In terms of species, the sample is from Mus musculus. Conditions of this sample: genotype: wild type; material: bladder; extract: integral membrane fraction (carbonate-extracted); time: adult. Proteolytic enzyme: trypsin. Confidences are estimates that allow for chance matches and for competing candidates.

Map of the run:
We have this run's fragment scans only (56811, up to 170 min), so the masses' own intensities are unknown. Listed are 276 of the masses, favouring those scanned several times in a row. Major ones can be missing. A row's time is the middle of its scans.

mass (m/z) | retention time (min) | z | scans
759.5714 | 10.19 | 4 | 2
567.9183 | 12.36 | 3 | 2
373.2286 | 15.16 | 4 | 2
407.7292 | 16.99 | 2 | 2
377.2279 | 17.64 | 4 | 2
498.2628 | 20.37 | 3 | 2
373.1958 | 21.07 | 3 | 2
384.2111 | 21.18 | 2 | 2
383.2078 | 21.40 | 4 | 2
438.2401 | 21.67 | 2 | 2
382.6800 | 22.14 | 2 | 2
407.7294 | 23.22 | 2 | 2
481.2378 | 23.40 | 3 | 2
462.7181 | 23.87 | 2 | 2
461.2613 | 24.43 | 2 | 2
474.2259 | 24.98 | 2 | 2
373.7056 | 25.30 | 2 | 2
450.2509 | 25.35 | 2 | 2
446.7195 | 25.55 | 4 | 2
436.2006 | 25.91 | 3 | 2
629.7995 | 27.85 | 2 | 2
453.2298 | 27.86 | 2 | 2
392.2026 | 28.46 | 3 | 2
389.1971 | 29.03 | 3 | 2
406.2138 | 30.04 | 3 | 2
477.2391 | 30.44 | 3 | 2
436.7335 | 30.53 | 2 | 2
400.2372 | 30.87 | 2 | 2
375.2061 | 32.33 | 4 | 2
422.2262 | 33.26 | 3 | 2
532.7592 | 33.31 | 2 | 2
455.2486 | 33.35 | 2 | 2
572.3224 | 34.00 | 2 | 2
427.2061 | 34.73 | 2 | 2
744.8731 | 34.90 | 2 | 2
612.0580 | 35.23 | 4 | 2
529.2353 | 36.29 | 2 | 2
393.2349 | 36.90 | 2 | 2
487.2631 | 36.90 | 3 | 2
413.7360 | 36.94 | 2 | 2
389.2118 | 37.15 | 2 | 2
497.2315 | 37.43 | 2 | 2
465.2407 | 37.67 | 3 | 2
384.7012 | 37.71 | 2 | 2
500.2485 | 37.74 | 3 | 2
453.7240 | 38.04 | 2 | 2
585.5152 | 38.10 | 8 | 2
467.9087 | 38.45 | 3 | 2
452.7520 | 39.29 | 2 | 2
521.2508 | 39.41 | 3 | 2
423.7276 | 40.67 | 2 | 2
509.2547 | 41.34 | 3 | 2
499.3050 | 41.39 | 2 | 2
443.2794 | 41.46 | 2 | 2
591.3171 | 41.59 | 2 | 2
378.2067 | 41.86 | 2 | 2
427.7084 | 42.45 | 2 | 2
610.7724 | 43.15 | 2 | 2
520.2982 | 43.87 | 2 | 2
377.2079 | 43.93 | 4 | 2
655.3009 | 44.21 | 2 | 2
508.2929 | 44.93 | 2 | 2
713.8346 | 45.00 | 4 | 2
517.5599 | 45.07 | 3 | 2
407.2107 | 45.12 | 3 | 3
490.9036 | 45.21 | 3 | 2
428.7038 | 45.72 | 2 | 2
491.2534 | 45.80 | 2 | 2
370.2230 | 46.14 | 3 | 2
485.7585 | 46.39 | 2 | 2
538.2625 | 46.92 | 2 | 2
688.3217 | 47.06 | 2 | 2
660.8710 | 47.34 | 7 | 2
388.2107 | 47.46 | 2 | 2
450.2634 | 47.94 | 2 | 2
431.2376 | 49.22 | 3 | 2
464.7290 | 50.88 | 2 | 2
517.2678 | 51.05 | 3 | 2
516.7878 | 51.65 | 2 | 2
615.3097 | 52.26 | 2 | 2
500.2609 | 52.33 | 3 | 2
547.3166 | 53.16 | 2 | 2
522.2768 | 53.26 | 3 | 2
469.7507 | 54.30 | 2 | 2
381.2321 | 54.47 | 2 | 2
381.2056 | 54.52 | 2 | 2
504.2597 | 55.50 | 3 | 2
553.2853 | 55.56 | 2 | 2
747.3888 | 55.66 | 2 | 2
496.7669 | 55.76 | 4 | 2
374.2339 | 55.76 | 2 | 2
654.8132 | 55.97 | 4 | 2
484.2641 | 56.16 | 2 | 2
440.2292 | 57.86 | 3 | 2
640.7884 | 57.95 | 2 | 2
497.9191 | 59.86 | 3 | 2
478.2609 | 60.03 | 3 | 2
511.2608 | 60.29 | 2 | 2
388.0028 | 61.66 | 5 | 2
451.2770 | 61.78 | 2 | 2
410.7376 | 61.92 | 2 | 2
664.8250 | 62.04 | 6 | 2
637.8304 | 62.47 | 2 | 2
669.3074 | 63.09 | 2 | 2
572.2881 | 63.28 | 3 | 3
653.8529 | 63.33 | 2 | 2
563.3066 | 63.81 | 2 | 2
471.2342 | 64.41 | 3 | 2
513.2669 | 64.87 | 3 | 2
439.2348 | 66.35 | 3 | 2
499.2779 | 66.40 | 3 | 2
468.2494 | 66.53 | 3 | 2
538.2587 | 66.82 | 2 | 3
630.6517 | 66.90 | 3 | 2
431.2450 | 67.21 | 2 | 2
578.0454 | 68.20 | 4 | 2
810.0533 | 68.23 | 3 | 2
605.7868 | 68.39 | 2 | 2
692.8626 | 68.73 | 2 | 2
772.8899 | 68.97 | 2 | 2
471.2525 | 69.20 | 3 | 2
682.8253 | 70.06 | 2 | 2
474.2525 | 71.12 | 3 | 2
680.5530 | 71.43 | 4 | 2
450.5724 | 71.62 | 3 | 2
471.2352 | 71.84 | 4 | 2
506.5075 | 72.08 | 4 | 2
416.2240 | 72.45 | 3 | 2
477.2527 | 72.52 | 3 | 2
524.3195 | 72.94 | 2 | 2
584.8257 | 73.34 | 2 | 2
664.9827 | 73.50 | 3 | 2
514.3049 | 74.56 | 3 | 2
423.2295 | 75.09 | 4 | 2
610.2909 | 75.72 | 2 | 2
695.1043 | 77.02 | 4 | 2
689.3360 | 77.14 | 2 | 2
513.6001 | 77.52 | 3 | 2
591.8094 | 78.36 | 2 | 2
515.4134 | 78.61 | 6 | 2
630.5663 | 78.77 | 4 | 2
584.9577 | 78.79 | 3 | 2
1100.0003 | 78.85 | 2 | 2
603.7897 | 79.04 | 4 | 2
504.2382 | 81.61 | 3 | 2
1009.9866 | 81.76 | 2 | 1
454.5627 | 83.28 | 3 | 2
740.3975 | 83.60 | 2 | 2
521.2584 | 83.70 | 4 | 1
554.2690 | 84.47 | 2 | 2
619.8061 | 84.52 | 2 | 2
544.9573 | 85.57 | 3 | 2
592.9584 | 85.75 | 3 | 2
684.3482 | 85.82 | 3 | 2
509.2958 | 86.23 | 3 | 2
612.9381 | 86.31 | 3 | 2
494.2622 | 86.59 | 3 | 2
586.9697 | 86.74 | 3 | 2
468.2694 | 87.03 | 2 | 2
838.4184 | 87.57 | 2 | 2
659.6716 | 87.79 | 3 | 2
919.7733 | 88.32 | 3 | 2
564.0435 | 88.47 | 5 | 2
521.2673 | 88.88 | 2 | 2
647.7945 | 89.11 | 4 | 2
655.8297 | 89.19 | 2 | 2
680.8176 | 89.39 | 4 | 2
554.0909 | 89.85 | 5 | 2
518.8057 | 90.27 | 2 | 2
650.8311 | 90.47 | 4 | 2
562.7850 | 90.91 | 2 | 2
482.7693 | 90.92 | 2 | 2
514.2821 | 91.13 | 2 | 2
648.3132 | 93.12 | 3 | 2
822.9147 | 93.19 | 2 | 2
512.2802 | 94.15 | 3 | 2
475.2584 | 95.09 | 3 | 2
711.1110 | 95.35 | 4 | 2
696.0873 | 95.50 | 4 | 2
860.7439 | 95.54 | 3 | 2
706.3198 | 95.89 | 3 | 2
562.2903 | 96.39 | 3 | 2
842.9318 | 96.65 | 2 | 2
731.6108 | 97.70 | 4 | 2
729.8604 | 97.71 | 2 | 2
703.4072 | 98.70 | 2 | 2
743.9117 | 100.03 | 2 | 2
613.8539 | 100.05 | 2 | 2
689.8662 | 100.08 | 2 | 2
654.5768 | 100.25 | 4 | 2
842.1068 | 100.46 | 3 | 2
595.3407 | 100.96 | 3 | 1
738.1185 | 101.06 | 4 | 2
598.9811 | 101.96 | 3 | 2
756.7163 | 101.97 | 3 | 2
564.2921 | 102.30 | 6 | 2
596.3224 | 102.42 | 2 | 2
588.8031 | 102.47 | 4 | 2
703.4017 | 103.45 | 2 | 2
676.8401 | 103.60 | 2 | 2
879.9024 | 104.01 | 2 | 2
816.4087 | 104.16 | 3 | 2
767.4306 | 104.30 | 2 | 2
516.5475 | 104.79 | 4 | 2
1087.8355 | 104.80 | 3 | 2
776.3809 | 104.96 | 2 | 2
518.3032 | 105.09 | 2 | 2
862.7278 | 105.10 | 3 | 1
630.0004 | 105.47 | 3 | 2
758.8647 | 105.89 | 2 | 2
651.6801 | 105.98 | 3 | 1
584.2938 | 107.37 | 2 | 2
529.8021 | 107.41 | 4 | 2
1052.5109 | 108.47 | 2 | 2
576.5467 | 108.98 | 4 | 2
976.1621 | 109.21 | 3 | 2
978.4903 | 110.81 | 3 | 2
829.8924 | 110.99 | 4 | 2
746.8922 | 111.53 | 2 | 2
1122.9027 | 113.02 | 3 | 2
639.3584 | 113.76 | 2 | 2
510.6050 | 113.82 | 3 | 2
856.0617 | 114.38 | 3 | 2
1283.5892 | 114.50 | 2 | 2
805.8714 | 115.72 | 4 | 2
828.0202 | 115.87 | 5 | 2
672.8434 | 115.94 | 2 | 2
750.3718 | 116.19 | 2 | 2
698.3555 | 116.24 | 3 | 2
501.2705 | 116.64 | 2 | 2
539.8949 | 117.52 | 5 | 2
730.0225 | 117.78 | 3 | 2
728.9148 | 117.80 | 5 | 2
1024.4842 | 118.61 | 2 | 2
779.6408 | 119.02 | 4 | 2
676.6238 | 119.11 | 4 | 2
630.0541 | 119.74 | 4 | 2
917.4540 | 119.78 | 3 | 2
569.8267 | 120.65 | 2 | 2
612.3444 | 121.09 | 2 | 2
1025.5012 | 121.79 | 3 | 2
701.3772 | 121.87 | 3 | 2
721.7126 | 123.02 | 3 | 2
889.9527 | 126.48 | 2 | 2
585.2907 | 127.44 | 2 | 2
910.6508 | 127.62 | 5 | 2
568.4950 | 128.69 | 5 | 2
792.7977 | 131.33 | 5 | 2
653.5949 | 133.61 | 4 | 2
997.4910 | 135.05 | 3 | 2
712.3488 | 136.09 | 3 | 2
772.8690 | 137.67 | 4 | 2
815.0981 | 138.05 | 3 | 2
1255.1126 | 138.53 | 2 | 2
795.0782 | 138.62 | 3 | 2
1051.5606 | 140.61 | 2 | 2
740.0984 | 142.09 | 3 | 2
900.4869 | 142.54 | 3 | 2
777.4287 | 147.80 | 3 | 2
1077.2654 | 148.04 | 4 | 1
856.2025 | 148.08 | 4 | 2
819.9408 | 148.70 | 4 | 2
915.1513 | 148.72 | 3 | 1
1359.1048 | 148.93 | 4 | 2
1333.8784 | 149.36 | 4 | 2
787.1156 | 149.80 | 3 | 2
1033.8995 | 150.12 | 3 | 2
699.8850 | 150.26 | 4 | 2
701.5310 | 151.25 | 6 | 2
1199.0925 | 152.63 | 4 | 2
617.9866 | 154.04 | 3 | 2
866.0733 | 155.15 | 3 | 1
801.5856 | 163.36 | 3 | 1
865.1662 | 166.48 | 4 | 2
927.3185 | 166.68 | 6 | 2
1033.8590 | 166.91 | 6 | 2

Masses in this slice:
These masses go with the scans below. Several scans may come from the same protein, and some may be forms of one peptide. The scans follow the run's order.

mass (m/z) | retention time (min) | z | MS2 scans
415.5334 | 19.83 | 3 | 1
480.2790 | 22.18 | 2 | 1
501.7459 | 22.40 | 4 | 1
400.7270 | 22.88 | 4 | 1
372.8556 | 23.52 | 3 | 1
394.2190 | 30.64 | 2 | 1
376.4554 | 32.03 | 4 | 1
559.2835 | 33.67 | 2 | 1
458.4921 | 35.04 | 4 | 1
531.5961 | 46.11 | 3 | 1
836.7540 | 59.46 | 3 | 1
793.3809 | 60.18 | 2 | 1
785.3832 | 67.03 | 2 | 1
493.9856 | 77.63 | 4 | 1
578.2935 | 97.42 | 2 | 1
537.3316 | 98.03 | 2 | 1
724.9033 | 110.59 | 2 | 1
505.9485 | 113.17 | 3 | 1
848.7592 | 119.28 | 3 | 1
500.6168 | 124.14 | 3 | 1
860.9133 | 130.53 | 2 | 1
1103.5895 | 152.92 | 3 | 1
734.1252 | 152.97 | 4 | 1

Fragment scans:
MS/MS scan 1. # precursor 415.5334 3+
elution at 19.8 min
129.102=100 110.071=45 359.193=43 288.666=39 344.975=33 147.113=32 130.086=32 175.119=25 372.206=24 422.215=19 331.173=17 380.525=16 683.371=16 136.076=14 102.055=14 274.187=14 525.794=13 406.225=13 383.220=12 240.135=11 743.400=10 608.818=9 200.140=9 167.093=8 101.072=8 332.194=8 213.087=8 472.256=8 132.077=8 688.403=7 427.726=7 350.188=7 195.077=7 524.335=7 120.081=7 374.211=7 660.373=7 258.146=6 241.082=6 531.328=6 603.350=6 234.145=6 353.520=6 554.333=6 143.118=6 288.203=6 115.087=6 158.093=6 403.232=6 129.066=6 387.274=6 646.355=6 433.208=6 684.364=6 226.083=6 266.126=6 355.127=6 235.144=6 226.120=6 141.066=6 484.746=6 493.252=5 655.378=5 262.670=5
Assignments:
* 175.119 = y1
* 274.187 = y2
* 403.232 = y3
* 531.328 = y4
* 646.355 = y5
* 743.400 = y6
* 372.206 = y6(2+)
* 493.252 = y8(2+)
* 158.093 = y1-17
* 427.726 = y7-17(2+)
* 484.746 = y8-17(2+)
* 241.082 = b2-18
* 355.127 = b3-18
* 102.055 = a1
* 101.072 = Q immonium
Likeliest peptide: EENQPDKEVR isolated at M+1 0.85

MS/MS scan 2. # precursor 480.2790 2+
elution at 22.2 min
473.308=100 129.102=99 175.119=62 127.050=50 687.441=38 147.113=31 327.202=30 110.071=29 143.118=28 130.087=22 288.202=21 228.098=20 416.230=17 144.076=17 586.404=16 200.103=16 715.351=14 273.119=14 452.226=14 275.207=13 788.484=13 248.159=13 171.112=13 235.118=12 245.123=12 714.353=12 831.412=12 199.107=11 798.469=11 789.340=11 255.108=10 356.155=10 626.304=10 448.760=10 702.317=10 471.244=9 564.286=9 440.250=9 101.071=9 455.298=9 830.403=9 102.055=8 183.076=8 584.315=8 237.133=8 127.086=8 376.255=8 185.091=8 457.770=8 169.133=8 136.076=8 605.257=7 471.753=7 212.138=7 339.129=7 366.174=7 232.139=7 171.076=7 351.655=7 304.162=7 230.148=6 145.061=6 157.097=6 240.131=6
Assignments:
* 147.113 = y1
* 275.207 = y2
* 376.255 = y3
* 473.308 = y4
* 687.441 = y6
* 788.484 = y7
* 273.119 = b2
* 129.102 = y1-18
* 130.087 = y1-17
* 455.298 = y4-18
* 255.108 = b2-18
* 356.155 = b3-18
* 144.076 = a1
* 245.123 = a2
* 327.202 = internal-PTK
Likeliest peptide: [+57.0215]-NTTIPTKK 0.85

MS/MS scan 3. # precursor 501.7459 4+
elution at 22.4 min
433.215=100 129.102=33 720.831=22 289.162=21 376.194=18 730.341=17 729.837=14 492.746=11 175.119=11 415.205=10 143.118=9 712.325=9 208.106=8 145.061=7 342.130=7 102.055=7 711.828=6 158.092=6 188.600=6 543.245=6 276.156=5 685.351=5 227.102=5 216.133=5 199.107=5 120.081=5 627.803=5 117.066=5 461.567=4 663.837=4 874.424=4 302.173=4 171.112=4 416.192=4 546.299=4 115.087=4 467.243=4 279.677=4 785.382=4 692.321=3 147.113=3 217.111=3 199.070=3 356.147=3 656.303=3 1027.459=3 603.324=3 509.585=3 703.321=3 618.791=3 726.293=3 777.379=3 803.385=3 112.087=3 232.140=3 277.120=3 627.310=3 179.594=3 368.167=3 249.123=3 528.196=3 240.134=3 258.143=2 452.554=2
Assignments:
* 175.119 = y1
* 232.140 = y2
* 289.162 = y3
* 376.194 = y4
* 188.600 = y4(2+)
* 433.215 = y5
* 217.111 = y5(2+)
* 546.299 = y6
* 603.324 = y7
* 803.385 = b7
* 729.837 = b13(2+)
* 158.092 = y1-17
* 179.594 = y4-18(2+)
* 415.205 = y5-18
* 416.192 = y5-17
* 208.106 = y5-18(2+)
* 199.070 = b2-18
* 543.245 = b5-18
* 785.382 = b7-18
* 627.803 = b11-18(2+)
* 692.321 = b12-18(2+)
* 720.831 = b13-18(2+)
* 777.379 = b14-18(2+)
* 102.055 = a1
* 117.066 = internal-GS-28
* 143.118 = internal-GI-28
* 145.061 = internal-GS
* 171.112 = internal-GI
* 199.107 = internal-PE-28
* 216.133 = internal-SK
* 227.102 = internal-PE
* 240.134 = internal-KE-18
* 258.143 = internal-KE
* 342.130 = internal-PED
* 528.196 = internal-PEDEG
* 112.087 = R-17 immonium
* 730.341 = b13(2+)+i
Likeliest peptide: ESSKENKKPEDEGIGSGGR 0.90

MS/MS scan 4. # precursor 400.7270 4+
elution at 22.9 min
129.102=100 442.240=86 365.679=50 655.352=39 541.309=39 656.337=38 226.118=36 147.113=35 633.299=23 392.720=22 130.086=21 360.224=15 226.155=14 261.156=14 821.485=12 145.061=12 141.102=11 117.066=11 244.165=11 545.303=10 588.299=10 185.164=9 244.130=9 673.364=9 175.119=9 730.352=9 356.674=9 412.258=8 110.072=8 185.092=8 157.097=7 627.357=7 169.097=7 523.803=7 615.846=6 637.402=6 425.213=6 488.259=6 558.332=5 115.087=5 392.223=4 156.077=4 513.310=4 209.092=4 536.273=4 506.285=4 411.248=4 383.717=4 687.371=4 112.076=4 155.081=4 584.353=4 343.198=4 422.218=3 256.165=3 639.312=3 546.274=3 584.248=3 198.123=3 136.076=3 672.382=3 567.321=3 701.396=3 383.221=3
Assignments:
* 147.113 = y1
* 244.165 = y2
* 412.258 = y4
* 637.402 = y6
* 821.485 = y8
* 411.248 = y8(2+)
* 523.803 = y10(2+)
* 567.321 = y11(2+)
* 615.846 = y12(2+)
* 145.061 = b2
* 129.102 = y1-18
* 130.086 = y1-17
* 226.155 = y2-18
* 117.066 = a2
Likeliest peptide: GSPKPSPQPSPKPAPK 0.99

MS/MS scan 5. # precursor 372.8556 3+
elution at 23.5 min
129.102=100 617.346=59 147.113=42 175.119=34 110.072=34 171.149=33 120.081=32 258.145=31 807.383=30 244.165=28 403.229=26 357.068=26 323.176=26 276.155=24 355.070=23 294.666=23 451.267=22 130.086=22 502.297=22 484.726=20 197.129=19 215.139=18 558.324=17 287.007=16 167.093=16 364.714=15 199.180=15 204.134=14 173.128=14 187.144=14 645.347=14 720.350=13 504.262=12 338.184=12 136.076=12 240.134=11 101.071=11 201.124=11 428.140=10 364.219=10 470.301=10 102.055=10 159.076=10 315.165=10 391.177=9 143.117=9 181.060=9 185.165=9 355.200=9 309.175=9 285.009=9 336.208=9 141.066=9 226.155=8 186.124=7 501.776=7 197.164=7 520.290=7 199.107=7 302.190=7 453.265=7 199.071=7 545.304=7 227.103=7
Assignments:
* 147.113 = y1
* 244.165 = y2
* 558.324 = y5
* 336.208 = y6(2+)
* 129.102 = y1-18
* 130.086 = y1-17
* 226.155 = y2-18
* 355.200 = y3-18
* 428.140 = b4-18
* 101.071 = a1
* 102.055 = E immonium
Likeliest peptide: QDSDLGKEPK 0.90

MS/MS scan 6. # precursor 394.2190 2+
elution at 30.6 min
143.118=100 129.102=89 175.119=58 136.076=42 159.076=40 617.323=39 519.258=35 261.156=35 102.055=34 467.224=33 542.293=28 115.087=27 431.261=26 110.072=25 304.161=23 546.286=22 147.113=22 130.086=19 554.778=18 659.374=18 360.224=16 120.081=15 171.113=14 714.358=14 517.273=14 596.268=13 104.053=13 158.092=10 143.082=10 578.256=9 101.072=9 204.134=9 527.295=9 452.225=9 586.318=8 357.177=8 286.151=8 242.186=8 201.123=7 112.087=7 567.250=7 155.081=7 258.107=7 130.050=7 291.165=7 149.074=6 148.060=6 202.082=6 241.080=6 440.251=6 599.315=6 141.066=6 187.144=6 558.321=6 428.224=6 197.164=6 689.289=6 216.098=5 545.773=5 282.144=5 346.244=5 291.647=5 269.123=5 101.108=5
Assignments:
* 147.113 = y1
* 261.156 = y2
* 360.224 = y3
* 431.261 = y4
* 546.286 = y5
* 659.374 = y6
* 357.177 = b3
* 129.102 = y1-18
* 130.086 = y1-17
* 101.072 = a1
* 101.108 = K immonium
Likeliest peptide: QLDAVNK 0.99

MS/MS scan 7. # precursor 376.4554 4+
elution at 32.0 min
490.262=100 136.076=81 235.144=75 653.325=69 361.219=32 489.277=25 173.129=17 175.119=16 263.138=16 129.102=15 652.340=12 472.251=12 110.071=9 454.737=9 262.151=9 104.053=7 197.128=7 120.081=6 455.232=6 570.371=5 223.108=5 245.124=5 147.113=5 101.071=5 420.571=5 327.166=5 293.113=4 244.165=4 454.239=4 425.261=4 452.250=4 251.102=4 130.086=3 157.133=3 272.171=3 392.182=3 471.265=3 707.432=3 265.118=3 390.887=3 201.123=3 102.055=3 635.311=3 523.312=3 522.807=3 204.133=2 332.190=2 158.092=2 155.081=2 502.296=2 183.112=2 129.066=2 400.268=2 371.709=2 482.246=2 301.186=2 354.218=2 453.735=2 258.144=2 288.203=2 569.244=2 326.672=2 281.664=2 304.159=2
Assignments:
* 175.119 = y1
* 272.171 = y2
* 400.268 = y3
* 570.371 = y5
* 707.432 = y6
* 354.218 = y6(2+)
* 522.807 = y9(2+)
* 158.092 = y1-17
* 101.071 = Q immonium
* 104.053 = M immonium
* 110.071 = H immonium
* 523.312 = y9(2+)+i
Likeliest peptide: MQAQSHLHGIKPR 0.90

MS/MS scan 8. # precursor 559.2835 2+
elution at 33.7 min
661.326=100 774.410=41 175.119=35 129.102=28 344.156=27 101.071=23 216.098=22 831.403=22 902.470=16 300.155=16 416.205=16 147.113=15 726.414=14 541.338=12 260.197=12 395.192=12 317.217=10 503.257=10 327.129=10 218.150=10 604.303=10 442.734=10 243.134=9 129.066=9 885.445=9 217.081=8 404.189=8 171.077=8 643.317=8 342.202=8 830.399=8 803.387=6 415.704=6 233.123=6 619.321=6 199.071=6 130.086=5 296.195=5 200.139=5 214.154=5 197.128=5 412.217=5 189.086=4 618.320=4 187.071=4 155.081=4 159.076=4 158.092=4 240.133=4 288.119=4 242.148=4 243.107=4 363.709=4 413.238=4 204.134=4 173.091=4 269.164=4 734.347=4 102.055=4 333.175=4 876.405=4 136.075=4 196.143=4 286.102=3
Assignments:
* 175.119 = y1
* 404.189 = y3
* 503.257 = y4
* 604.303 = y5
* 661.326 = y6
* 774.410 = y7
* 902.470 = y8
* 216.098 = b2
* 344.156 = b3
* 158.092 = y1-17
* 643.317 = y6-18
* 885.445 = y8-17
* 442.734 = y8-18(2+)
* 199.071 = b2-17
* 327.129 = b3-17
* 159.076 = internal-GT
* 214.154 = internal-QI-28
* 242.148 = internal-QI
* 243.107 = internal-NQ
* 101.071 = Q immonium
Likeliest peptide: TNQIGTVNDR 0.99

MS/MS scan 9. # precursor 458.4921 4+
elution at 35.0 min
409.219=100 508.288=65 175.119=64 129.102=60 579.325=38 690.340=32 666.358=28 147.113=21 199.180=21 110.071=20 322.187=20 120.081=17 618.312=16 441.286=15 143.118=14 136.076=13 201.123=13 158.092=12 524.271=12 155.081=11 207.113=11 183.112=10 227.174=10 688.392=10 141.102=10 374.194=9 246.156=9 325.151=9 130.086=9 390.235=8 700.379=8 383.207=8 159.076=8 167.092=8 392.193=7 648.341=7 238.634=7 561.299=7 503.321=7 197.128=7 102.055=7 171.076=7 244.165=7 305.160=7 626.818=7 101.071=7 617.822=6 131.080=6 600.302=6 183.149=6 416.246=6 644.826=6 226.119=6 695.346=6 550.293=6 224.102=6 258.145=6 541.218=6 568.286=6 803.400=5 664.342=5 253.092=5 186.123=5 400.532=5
Assignments:
* 175.119 = y1
* 322.187 = y2
* 409.219 = y3
* 508.288 = y4
* 579.325 = y5
* 666.358 = y6
* 568.286 = y16(3+)
* 695.346 = b6
* 626.818 = b12(2+)
* 158.092 = y1-17
* 305.160 = y2-17
* 392.193 = y3-17
* 648.341 = y6-18
* 141.102 = b3-18(2+)
* 238.634 = b4-17(2+)
* 131.080 = internal-SA-28
* 155.081 = internal-PG
* 159.076 = internal-SA
* 258.145 = internal-SAV
* 110.071 = H immonium
* 120.081 = F immonium
Likeliest peptide: KVAH[+57.0215]SDKPGSTSAVSFR 0.35; alternatively [+57.0215]-KVAHSDKPGSTSAVSFR 0.20; alternatively KVAHSD[+57.0215]KPGSTSAVSFR 0.15

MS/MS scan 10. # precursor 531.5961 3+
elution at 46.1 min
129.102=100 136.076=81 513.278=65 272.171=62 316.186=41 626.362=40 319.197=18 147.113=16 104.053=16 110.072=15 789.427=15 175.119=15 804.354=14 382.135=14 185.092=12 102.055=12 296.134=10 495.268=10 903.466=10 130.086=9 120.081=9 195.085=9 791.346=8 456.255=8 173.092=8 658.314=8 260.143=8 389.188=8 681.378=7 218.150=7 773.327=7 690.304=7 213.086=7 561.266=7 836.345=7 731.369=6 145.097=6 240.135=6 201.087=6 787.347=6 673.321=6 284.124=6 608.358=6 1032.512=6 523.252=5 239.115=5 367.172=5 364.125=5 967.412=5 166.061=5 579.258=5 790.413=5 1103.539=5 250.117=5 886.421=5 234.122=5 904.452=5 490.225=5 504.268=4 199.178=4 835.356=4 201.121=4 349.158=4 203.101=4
Assignments:
* 147.113 = y1
* 218.150 = y2
* 319.197 = y3
* 456.255 = y4
* 513.278 = y5
* 626.362 = y6
* 789.427 = y7
* 903.466 = y8
* 1032.512 = y9
* 1103.539 = y10
* 731.369 = y13(2+)
* 260.143 = b2
* 389.188 = b3
* 561.266 = b5
* 804.354 = b7
* 967.412 = b8
* 129.102 = y1-18
* 130.086 = y1-17
* 201.121 = y2-17
* 495.268 = y5-18
* 658.314 = y12-18(2+)
* 145.097 = internal-TA-28
* 173.092 = internal-TA
* 195.085 = internal-GH
* 201.087 = internal-AE
* 239.115 = internal-HT
* 296.134 = internal-GHT
* 367.172 = internal-GHTA
* 102.055 = E immonium
* 104.053 = M immonium
* 110.072 = H immonium
* 136.076 = Y immonium
Likeliest peptide: MKETAENYLGHTAK 0.99

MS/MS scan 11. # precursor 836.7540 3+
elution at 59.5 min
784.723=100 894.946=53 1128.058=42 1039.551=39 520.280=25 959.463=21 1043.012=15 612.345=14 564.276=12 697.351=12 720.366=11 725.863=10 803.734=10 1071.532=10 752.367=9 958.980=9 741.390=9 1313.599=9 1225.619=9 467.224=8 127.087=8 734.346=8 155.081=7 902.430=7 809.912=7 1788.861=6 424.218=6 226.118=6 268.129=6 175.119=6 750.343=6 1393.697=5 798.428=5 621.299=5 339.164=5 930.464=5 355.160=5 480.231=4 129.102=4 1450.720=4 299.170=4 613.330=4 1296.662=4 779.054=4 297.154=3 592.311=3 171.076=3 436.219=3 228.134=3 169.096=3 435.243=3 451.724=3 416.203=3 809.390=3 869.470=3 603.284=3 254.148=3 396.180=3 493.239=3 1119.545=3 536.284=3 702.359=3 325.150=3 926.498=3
Assignments:
* 175.119 = y1
* 612.345 = y6
* 741.390 = y7
* 869.470 = y8
* 435.243 = y8(2+)
* 926.498 = y9
* 1039.551 = y10
* 520.280 = y10(2+)
* 1225.619 = y12
* 1296.662 = y13
* 1393.697 = y14
* 697.351 = y14(2+)
* 1450.720 = y15
* 725.863 = y15(2+)
* 809.912 = y17(2+)
* 1788.861 = y19
* 894.946 = y19(2+)
* 930.464 = y20(2+)
* 958.980 = y21(2+)
* 1043.012 = y23(2+)
* 1071.532 = y24(2+)
* 1128.058 = y25(2+)
* 784.723 = y26(3+)
* 803.734 = y27(3+)
* 254.148 = b3
* 424.218 = b5
* 592.311 = b7
* 720.366 = b9
* 752.367 = y16-18(2+)
* 1119.545 = y25-17(2+)
* 702.359 = b9-18
* 129.102 = a2
* 127.087 = internal-GP-28
* 155.081 = internal-GP
* 169.096 = internal-PA
* 171.076 = internal-P[+15.9949]G
* 226.118 = internal-GPA
* 268.129 = internal-GPP[+15.9949]
* 297.154 = internal-PAGA
* 299.170 = internal-P[+15.9949]GK
* 325.150 = internal-GPP[+15.9949]G
* 339.164 = internal-P[+15.9949]GPA
* 355.160 = internal-PAGE
* 436.219 = internal-PP[+15.9949]GPA
* 467.224 = internal-P[+15.9949]GPAGA
* 493.239 = internal-PP[+15.9949]GPAG
Likeliest peptide: VGPP[+15.9949]GPAGAP[+15.9949]GPAGPAGEP[+15.9949]GKEGPP[+15.9949]GLR 0.70

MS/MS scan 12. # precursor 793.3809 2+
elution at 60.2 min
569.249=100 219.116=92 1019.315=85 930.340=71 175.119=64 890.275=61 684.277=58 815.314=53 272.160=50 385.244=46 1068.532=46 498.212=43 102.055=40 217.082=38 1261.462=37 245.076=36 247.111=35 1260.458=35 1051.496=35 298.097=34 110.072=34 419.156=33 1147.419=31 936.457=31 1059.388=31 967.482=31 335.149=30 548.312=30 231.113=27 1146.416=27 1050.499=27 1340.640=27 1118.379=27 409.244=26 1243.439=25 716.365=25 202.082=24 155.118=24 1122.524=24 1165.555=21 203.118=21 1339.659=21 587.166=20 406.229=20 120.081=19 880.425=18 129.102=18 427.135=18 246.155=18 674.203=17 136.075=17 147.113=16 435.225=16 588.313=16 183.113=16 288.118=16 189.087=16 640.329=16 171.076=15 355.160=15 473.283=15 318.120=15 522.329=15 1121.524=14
Assignments:
* 147.113 = y1
* 406.229 = y4
* 640.329 = y6
* 967.482 = y10
* 1068.532 = y11
* 1339.659 = y14
* 247.111 = b2
* 419.156 = b4
* 129.102 = y1-18
* 1051.496 = y11-17
* 183.113 = b2-64
* 355.160 = b4-64
* 219.116 = a2
* 136.075 = Y immonium
Likeliest peptide: M[+15.9949]VGDVTGAQAYASTAK 0.90
Probable co-eluting peptide: HC[+57.0215]EC[+57.0215]STDEVNSEDMDAYC[+57.0215]R (3+), giving y1 175.119, b2 298.097, y2 335.149, y3 498.212, y4 569.249, b4 587.166, b5 674.203, y5 684.277, y6 815.314, b7 890.275, y7 930.340, b8 1019.315, y8 1059.388, y9 1146.416, y10 1260.458

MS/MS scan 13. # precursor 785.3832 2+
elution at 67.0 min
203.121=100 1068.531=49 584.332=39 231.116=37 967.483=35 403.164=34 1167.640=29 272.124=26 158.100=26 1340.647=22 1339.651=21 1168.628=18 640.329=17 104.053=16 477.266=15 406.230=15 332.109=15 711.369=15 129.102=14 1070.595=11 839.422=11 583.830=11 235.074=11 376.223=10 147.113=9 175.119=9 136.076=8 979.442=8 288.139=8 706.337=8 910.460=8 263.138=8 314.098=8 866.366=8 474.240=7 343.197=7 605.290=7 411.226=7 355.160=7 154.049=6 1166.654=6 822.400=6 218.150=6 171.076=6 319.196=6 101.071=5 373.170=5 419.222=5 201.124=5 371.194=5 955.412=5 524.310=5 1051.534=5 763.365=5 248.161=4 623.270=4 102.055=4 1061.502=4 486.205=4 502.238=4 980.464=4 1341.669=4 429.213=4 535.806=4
Against scan 12, this peptide measures about 16.00 Da lighter. Recurring here: that scan's y1, y4, y6, y10, y11 and y14. Shifted by that mass: that scan's b2 to 231.116, b4 to 403.164.
Assignments:
* 147.113 = y1
* 218.150 = y2
* 319.196 = y3
* 406.230 = y4
* 477.266 = y5
* 640.329 = y6
* 711.369 = y7
* 839.422 = y8
* 910.460 = y9
* 967.483 = y10
* 1068.531 = y11
* 1339.651 = y14
* 231.116 = b2
* 288.139 = b3
* 403.164 = b4
* 502.238 = b5
* 129.102 = y1-18
* 201.124 = y2-17
* 822.400 = y8-17
* 203.121 = a2
* 474.240 = a5
* 272.124 = internal-VGD
* 371.194 = internal-VGDV
* 373.170 = internal-GDVT
* 101.071 = Q immonium
* 104.053 = M immonium
* 136.076 = Y immonium
* 1340.647 = y14+i
Likeliest peptide: MVGDVTGAQAYASTAK 0.99

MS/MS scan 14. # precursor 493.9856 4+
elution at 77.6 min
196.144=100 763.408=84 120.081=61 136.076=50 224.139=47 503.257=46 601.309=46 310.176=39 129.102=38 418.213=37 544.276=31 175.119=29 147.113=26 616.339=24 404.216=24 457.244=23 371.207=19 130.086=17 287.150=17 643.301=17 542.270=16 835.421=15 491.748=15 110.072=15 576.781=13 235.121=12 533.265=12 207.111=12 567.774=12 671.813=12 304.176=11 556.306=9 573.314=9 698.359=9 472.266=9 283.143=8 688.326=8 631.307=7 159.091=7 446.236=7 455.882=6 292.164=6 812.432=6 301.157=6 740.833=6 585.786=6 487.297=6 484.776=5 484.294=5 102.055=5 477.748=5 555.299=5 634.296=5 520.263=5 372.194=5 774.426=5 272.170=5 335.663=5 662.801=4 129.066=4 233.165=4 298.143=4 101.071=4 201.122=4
Assignments:
* 147.113 = y1
* 310.176 = y2
* 457.244 = y3
* 544.276 = y4
* 631.307 = y5
* 688.326 = y6
* 304.176 = b2
* 472.266 = b4
* 601.309 = b5
* 301.157 = b5(2+)
* 698.359 = b6
* 835.421 = b7
* 418.213 = b7(2+)
* 491.748 = b8(2+)
* 542.270 = b9(2+)
* 585.786 = b10(2+)
* 643.301 = b11(2+)
* 671.813 = b12(2+)
* 129.102 = y1-18
* 130.086 = y1-17
* 292.164 = y2-18
* 335.663 = y6-18(2+)
* 287.150 = b2-17
* 533.265 = b9-18(2+)
* 576.781 = b10-18(2+)
* 634.296 = b11-18(2+)
* 662.801 = b12-18(2+)
* 573.314 = a5
* 235.121 = internal-PH
* 102.055 = E immonium
* 110.072 = H immonium
* 120.081 = F immonium
* 136.076 = Y immonium
Likeliest peptide: FRPAEPHFTSDGSSFYK 0.99

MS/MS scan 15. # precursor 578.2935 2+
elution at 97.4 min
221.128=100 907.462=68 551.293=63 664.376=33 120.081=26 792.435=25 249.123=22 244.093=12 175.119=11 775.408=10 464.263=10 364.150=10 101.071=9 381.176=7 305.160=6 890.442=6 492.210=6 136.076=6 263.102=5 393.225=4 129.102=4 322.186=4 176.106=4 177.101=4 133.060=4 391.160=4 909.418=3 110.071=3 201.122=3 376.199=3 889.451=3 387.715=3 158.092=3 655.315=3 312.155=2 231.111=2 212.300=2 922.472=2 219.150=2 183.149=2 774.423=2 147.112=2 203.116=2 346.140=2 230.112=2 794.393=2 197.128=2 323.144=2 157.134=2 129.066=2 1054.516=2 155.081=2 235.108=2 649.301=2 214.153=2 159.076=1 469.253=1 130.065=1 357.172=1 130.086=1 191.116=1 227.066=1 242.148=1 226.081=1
Assignments:
* 175.119 = y1
* 322.186 = y2
* 393.225 = y3
* 464.263 = y4
* 551.293 = y5
* 664.376 = y6
* 792.435 = y7
* 907.462 = y8
* 249.123 = b2
* 364.150 = b3
* 492.210 = b4
* 158.092 = y1-17
* 305.160 = y2-17
* 376.199 = y3-17
* 774.423 = y7-18
* 775.408 = y7-17
* 387.715 = y7-18(2+)
* 889.451 = y8-18
* 890.442 = y8-17
* 231.111 = b2-18
* 346.140 = b3-18
* 221.128 = a2
* 159.076 = internal-SA
* 201.122 = internal-IS
* 214.153 = internal-QI-28
* 230.112 = internal-SAA
* 235.108 = internal-FD-28
* 242.148 = internal-QI
* 244.093 = internal-DQ
* 263.102 = internal-FD
* 391.160 = internal-FDQ
* 101.071 = Q immonium
* 120.081 = F immonium
Likeliest peptide: TFDQISAAFR 0.99

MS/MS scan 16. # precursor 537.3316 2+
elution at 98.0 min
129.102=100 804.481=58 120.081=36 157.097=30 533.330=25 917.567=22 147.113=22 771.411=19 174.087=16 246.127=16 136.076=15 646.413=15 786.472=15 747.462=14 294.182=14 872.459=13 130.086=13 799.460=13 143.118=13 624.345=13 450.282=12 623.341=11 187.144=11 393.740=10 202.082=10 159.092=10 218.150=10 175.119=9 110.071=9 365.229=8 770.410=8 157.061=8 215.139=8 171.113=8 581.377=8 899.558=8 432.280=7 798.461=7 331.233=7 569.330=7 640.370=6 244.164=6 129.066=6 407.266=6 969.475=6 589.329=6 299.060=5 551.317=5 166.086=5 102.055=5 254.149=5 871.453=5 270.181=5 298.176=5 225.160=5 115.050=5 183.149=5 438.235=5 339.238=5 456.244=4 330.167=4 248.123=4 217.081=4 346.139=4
Assignments:
* 147.113 = y1
* 218.150 = y2
* 331.233 = y3
* 432.280 = y4
* 533.330 = y5
* 646.413 = y6
* 747.462 = y7
* 804.481 = y8
* 917.567 = y9
* 157.097 = b2
* 270.181 = b3
* 130.086 = y1-17
* 365.229 = y7-18(2+)
* 786.472 = y8-18
* 393.740 = y8-18(2+)
* 899.558 = y9-18
* 450.282 = y9-18(2+)
* 129.102 = a2
* 143.118 = internal-LG-28
* 171.113 = internal-LG
* 187.144 = internal-TI-28
* 215.139 = internal-TI
Likeliest peptide: GVLGTITTLAK 0.99
Probable co-eluting peptide: NSTFSELFK (2+), giving b2 202.082, y2 294.182, y3 407.266, y5 623.341, y6 770.410, y7 871.453

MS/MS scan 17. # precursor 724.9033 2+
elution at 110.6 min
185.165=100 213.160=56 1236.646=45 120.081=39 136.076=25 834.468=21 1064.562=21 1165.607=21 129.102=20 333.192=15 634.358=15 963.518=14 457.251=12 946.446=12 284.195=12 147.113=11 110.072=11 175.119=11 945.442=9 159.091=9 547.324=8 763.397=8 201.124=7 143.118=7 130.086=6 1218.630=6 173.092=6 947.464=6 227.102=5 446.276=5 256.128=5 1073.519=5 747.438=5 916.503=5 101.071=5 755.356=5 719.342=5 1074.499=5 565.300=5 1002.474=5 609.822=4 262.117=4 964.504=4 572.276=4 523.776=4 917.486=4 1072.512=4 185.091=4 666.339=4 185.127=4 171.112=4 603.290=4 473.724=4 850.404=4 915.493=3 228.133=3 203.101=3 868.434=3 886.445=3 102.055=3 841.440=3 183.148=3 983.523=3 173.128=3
Assignments:
* 147.113 = y1
* 333.192 = y2
* 446.276 = y3
* 547.324 = y4
* 634.358 = y5
* 747.438 = y6
* 834.468 = y7
* 963.518 = y8
* 1064.562 = y9
* 1165.607 = y10
* 1236.646 = y11
* 213.160 = b2
* 284.195 = b3
* 129.102 = y1-18
* 130.086 = y1-17
* 523.776 = y9-18(2+)
* 1218.630 = y11-18
* 609.822 = y11-18(2+)
* 185.165 = a2
* 173.092 = internal-AT
* 173.128 = internal-SL-28
* 185.091 = internal-TT-18
* 185.127 = internal-IA
* 201.124 = internal-SL
* 203.101 = internal-TT
* 102.055 = E immonium
* 159.091 = W immonium
Likeliest peptide: VIATTESLSTLWK 0.99

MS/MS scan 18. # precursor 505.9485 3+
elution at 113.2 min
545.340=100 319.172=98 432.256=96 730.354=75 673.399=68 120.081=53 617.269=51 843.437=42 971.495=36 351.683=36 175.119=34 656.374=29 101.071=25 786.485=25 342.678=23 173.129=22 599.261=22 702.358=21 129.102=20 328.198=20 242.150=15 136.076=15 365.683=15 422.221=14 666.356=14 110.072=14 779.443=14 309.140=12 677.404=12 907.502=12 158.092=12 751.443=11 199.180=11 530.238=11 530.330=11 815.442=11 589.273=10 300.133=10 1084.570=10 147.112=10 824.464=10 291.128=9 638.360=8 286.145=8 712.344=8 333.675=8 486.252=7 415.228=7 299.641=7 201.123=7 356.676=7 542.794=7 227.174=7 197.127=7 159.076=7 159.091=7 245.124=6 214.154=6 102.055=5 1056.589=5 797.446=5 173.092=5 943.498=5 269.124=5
Assignments:
* 175.119 = y1
* 319.172 = y3
* 432.256 = y4
* 545.340 = y5
* 673.399 = y6
* 786.485 = y7
* 530.238 = b4
* 617.269 = b5
* 309.140 = b5(2+)
* 730.354 = b6
* 365.683 = b6(2+)
* 843.437 = b7
* 422.221 = b7(2+)
* 971.495 = b8
* 486.252 = b8(2+)
* 542.794 = b9(2+)
* 158.092 = y1-17
* 245.124 = y2-17
* 415.228 = y4-17
* 656.374 = y6-17
* 328.198 = y6-18(2+)
* 269.124 = b2-17
* 599.261 = b5-18
* 300.133 = b5-18(2+)
* 666.356 = b6-64
* 712.344 = b6-18
* 356.676 = b6-18(2+)
* 779.443 = b7-64
* 907.502 = b8-64
* 102.055 = a1
* 589.273 = a5
* 702.358 = a6
* 815.442 = a7
* 943.498 = a8
* 173.129 = internal-SL-28
* 199.180 = internal-LL-28
* 201.123 = internal-SL
* 214.154 = internal-LQ-28
* 227.174 = internal-LL
* 242.150 = internal-LQ
* 101.071 = Q immonium
Likeliest peptide: ERPM[+15.9949]SLLQLLGSR 0.99

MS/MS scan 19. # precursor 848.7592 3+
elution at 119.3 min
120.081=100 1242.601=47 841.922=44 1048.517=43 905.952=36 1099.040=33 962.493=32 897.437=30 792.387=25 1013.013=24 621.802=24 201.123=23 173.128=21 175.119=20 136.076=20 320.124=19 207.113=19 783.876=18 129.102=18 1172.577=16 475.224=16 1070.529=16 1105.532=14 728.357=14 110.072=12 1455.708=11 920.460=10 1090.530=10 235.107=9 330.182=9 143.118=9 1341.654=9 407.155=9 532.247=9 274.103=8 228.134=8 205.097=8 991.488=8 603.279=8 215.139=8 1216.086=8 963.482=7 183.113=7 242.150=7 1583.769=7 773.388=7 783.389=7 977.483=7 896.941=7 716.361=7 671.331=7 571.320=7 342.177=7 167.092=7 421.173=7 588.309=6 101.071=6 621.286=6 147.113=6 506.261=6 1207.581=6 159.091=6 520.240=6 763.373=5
Assignments:
* 175.119 = y1
* 475.224 = y5
* 588.309 = y6
* 773.388 = y8
* 920.460 = y9
* 991.488 = y10
* 1048.517 = y11
* 1242.601 = y12
* 621.802 = y12(2+)
* 1341.654 = y13
* 671.331 = y13(2+)
* 1455.708 = y14
* 728.357 = y14(2+)
* 1583.769 = y15
* 792.387 = y15(2+)
* 841.922 = y16(2+)
* 905.952 = y17(2+)
* 962.493 = y18(2+)
* 1013.013 = y19(2+)
* 1070.529 = y20(2+)
* 1099.040 = y21(2+)
* 1172.577 = y22(2+)
* 1216.086 = y23(2+)
* 201.123 = b2
* 520.240 = b5
* 621.286 = b6
* 783.389 = y15-18(2+)
* 783.876 = y15-17(2+)
* 896.941 = y17-18(2+)
* 897.437 = y17-17(2+)
* 1090.530 = y21-17(2+)
* 1207.581 = y23-17(2+)
* 183.113 = b2-18
* 603.279 = b6-18
* 716.361 = b7-18
* 173.128 = a2
* 205.097 = internal-FG
* 207.113 = internal-SF-28
* 215.139 = internal-TL
* 228.134 = internal-QV
* 235.107 = internal-SF
* 242.150 = internal-LQ
* 274.103 = internal-GDT
* 320.124 = internal-FGD
* 342.177 = internal-VQN
* 407.155 = internal-SFGD
* 421.173 = internal-FGDT
* 101.071 = Q immonium
* 110.072 = H immonium
* 120.081 = F immonium
Likeliest peptide: LSFGDTLQVQNVH[+57.0215]GAFNALGGADR 0.70

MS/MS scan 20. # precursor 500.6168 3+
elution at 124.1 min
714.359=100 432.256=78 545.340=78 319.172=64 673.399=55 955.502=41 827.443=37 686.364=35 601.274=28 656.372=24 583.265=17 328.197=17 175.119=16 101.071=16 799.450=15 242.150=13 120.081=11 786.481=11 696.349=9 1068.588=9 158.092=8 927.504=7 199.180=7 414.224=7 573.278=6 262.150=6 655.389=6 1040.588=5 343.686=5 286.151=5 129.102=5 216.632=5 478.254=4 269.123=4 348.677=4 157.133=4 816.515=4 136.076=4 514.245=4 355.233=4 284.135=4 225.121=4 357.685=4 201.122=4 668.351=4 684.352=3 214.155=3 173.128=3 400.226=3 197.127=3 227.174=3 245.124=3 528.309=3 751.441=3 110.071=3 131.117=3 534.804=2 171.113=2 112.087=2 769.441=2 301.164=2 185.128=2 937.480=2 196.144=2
Against scan 18, the neutral mass is about 16.00 Da lighter. The peaks in common include scan 18's y1, y3, y4, y5, y6 and y7. Moved by the same mass, divided by the ion's charge: that scan's b4 to 514.245, b5 to 601.274, b6 to 714.359, b6(2+) to 357.685, b7 to 827.443.
Assignments:
* 175.119 = y1
* 262.150 = y2
* 319.172 = y3
* 432.256 = y4
* 216.632 = y4(2+)
* 545.340 = y5
* 673.399 = y6
* 786.481 = y7
* 286.151 = b2
* 514.245 = b4
* 601.274 = b5
* 714.359 = b6
* 357.685 = b6(2+)
* 827.443 = b7
* 414.224 = b7(2+)
* 955.502 = b8
* 478.254 = b8(2+)
* 1068.588 = b9
* 158.092 = y1-17
* 245.124 = y2-17
* 301.164 = y3-18
* 528.309 = y5-17
* 655.389 = y6-18
* 656.372 = y6-17
* 328.197 = y6-18(2+)
* 269.123 = b2-17
* 583.265 = b5-18
* 696.349 = b6-18
* 348.677 = b6-18(2+)
* 573.278 = a5
* 686.364 = a6
* 799.450 = a7
* 927.504 = a8
* 1040.588 = a9
* 171.113 = internal-LG
* 173.128 = internal-SL-28
* 199.180 = internal-LL-28
* 201.122 = internal-SL
* 214.155 = internal-LQ-28
* 227.174 = internal-LL
* 242.150 = internal-LQ
* 355.233 = internal-LLQ
* 101.071 = Q immonium
* 112.087 = R-17 immonium
Likeliest peptide: ERPMSLLQLLGSR 0.99

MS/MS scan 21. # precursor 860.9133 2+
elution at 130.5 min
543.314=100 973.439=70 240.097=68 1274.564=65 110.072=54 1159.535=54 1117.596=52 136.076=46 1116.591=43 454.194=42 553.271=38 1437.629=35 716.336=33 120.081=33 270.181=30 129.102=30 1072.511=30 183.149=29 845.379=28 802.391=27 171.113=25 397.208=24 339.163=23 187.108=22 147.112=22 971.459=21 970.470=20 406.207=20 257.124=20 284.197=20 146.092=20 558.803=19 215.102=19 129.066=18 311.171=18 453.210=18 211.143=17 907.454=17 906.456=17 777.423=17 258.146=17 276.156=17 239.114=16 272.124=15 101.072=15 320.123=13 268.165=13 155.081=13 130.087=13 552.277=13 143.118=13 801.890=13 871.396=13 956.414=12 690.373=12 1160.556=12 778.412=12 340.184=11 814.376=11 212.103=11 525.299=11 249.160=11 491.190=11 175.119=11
Assignments:
* 175.119 = y1
* 406.207 = y4
* 553.271 = y5
* 716.336 = y6
* 845.379 = y7
* 973.439 = y8
* 1072.511 = y9
* 1159.535 = y10
* 1274.564 = y11
* 1437.629 = y12
* 171.113 = b2
* 284.197 = b3
* 956.414 = y8-17
* 143.118 = a2
* 101.072 = Q immonium
* 120.081 = F immonium
* 136.076 = Y immonium
Likeliest peptide: IGLYDSVQEYFSSGR 0.99

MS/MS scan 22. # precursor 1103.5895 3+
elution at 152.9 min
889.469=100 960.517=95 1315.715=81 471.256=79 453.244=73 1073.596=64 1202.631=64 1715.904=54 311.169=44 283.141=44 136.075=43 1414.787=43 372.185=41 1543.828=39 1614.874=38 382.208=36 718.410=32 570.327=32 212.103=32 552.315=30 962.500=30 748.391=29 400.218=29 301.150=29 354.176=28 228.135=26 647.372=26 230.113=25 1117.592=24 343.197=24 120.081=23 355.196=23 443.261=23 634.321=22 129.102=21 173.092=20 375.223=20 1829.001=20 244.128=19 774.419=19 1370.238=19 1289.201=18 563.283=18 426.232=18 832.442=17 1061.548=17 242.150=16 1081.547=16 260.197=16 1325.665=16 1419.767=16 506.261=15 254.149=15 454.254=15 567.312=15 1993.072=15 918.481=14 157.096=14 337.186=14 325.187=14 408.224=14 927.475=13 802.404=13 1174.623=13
Assignments:
* 260.197 = y2
* 375.223 = y3
* 647.372 = y5
* 718.410 = y6
* 832.442 = y7
* 889.469 = y8
* 960.517 = y9
* 1073.596 = y10
* 1202.631 = y11
* 1315.715 = y12
* 1414.787 = y13
* 1543.828 = y14
* 1614.874 = y15
* 1715.904 = y16
* 1829.001 = y17
* 1117.592 = y20(2+)
* 1370.238 = y25(2+)
* 1419.767 = y26(2+)
* 157.096 = b2
* 228.135 = b3
* 400.218 = b5
* 471.256 = b6
* 570.327 = b7
* 962.500 = b11
* 408.224 = y7-17(2+)
* 311.169 = b4-18
* 382.208 = b5-18
* 453.244 = b6-18
* 552.315 = b7-18
* 802.404 = b9-18
* 129.102 = a2
* 443.261 = a6
* 173.092 = internal-AT
* 212.103 = internal-GAT-18
* 230.113 = internal-GAT
* 242.150 = internal-AAV
* 244.128 = internal-ATA
* 301.150 = internal-K[+57.0215]D
* 343.197 = internal-TAAV
* 136.075 = Y immonium
Likeliest peptide: VGATAAVYSAAILEYLTAEVLELAGNASK[+57.0215]DLK 0.70

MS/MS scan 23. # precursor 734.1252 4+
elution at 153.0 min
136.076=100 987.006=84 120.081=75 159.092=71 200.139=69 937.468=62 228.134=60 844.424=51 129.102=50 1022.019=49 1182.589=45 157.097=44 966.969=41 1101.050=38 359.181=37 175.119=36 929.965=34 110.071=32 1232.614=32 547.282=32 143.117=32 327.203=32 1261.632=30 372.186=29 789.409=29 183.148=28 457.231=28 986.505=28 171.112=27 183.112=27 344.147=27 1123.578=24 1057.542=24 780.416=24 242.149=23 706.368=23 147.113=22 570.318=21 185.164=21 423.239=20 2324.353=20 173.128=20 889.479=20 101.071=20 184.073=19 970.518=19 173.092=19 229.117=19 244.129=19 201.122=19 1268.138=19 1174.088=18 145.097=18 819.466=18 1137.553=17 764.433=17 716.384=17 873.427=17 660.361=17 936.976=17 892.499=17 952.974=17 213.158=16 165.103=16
Assignments:
* 147.113 = y1
* 547.282 = y6
* 660.361 = y7
* 789.409 = y8
* 873.427 = y16(2+)
* 929.965 = y17(2+)
* 986.505 = y18(2+)
* 1022.019 = y19(2+)
* 1057.542 = y20(2+)
* 1101.050 = y21(2+)
* 1182.589 = y22(2+)
* 157.097 = b2
* 228.134 = b3
* 570.318 = b7
* 1174.088 = y22-17(2+)
* 129.102 = a2
* 200.139 = a3
* 242.149 = internal-AAV
* 244.129 = internal-ATA
* 136.076 = Y immonium
Likeliest peptide: VGATAAVYSAAILEYLTAEVLELAGNASK and a calcium ion in place of two protons (+37.947 Da), position not fixed by the fragments 0.40

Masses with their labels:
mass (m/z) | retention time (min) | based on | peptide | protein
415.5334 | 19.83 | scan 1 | EENQPDKEVR isolated at M+1 | Lmod1
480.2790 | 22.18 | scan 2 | [+57.0215]-NTTIPTKK | Hspa9
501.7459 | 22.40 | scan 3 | ESSKENKKPEDEGIGSGGR | Lmod1
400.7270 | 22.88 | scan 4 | GSPKPSPQPSPKPAPK | Lmod1
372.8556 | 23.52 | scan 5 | QDSDLGKEPK | Lmod1
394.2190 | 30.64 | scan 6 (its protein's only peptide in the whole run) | QLDAVNK | Trim2 (rests on one peptide)
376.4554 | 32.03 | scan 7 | MQAQSHLHGIKPR | Ucp1
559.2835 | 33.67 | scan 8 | TNQIGTVNDR | Ist1
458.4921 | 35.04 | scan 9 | KVAH[+57.0215]SDKPGSTSAVSFR (only a guess) | Vapa, if the peptide is right
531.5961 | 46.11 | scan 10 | MKETAENYLGHTAK | Hspa9
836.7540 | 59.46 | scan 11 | VGPP[+15.9949]GPAGAP[+15.9949]GPAGPAGEP[+15.9949]GKEGPP[+15.9949]GLR (uncertain) | Col5a2, if the peptide is right
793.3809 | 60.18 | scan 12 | M[+15.9949]VGDVTGAQAYASTAK | Ifitm3
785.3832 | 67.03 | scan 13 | MVGDVTGAQAYASTAK | Ifitm3
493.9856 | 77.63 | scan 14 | FRPAEPHFTSDGSSFYK | Dpp4
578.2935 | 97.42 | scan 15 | TFDQISAAFR | Slc2a4
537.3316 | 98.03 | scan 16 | GVLGTITTLAK | Ucp1
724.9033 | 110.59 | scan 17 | VIATTESLSTLWK | Ucp1
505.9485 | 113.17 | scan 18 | ERPM[+15.9949]SLLQLLGSR | Slc2a4
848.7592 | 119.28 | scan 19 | LSFGDTLQVQNVH[+57.0215]GAFNALGGADR (uncertain) | Ergic1, if the peptide is right
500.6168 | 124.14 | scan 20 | ERPMSLLQLLGSR | Slc2a4
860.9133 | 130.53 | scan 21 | IGLYDSVQEYFSSGR | Ucp1
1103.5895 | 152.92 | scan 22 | VGATAAVYSAAILEYLTAEVLELAGNASK[+57.0215]DLK (uncertain) | H2az1 (or a close relative), if the peptide is right
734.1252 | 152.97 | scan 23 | VGATAAVYSAAILEYLTAEVLELAGNASK plus a calcium ion in place of two protons (+37.947 Da), site not determined (only a guess) | H2az1 (or a close relative), if the peptide is right

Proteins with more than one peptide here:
- Scans 1, 3, 4 and 5: 4 peptides of Leiomodin-1 (Lmod1, Q8BVA4). These scans cover residues 117-126, 239-257, 269-278 and 502-517 of its 595 residues.
- Scans 2 and 10: 2 peptides of Stress-70 protein, mitochondrial (Hspa9, P38647). These scans cover residues 174-187 and 461-468 of its 679 residues.
- Scans 7, 16, 17 and 21: 4 peptides of Mitochondrial brown fat uncoupling protein 1 (Ucp1, P12242). These scans cover residues 57-67, 93-107, 141-153 and 163-175 of its 307 residues.
- Scans 15, 18 and 20: 2 peptides of Solute carrier family 2, facilitated glucose transporter member 4 (Slc2a4, P14142). These scans cover residues 270-282 and 475-484 of its 509 residues.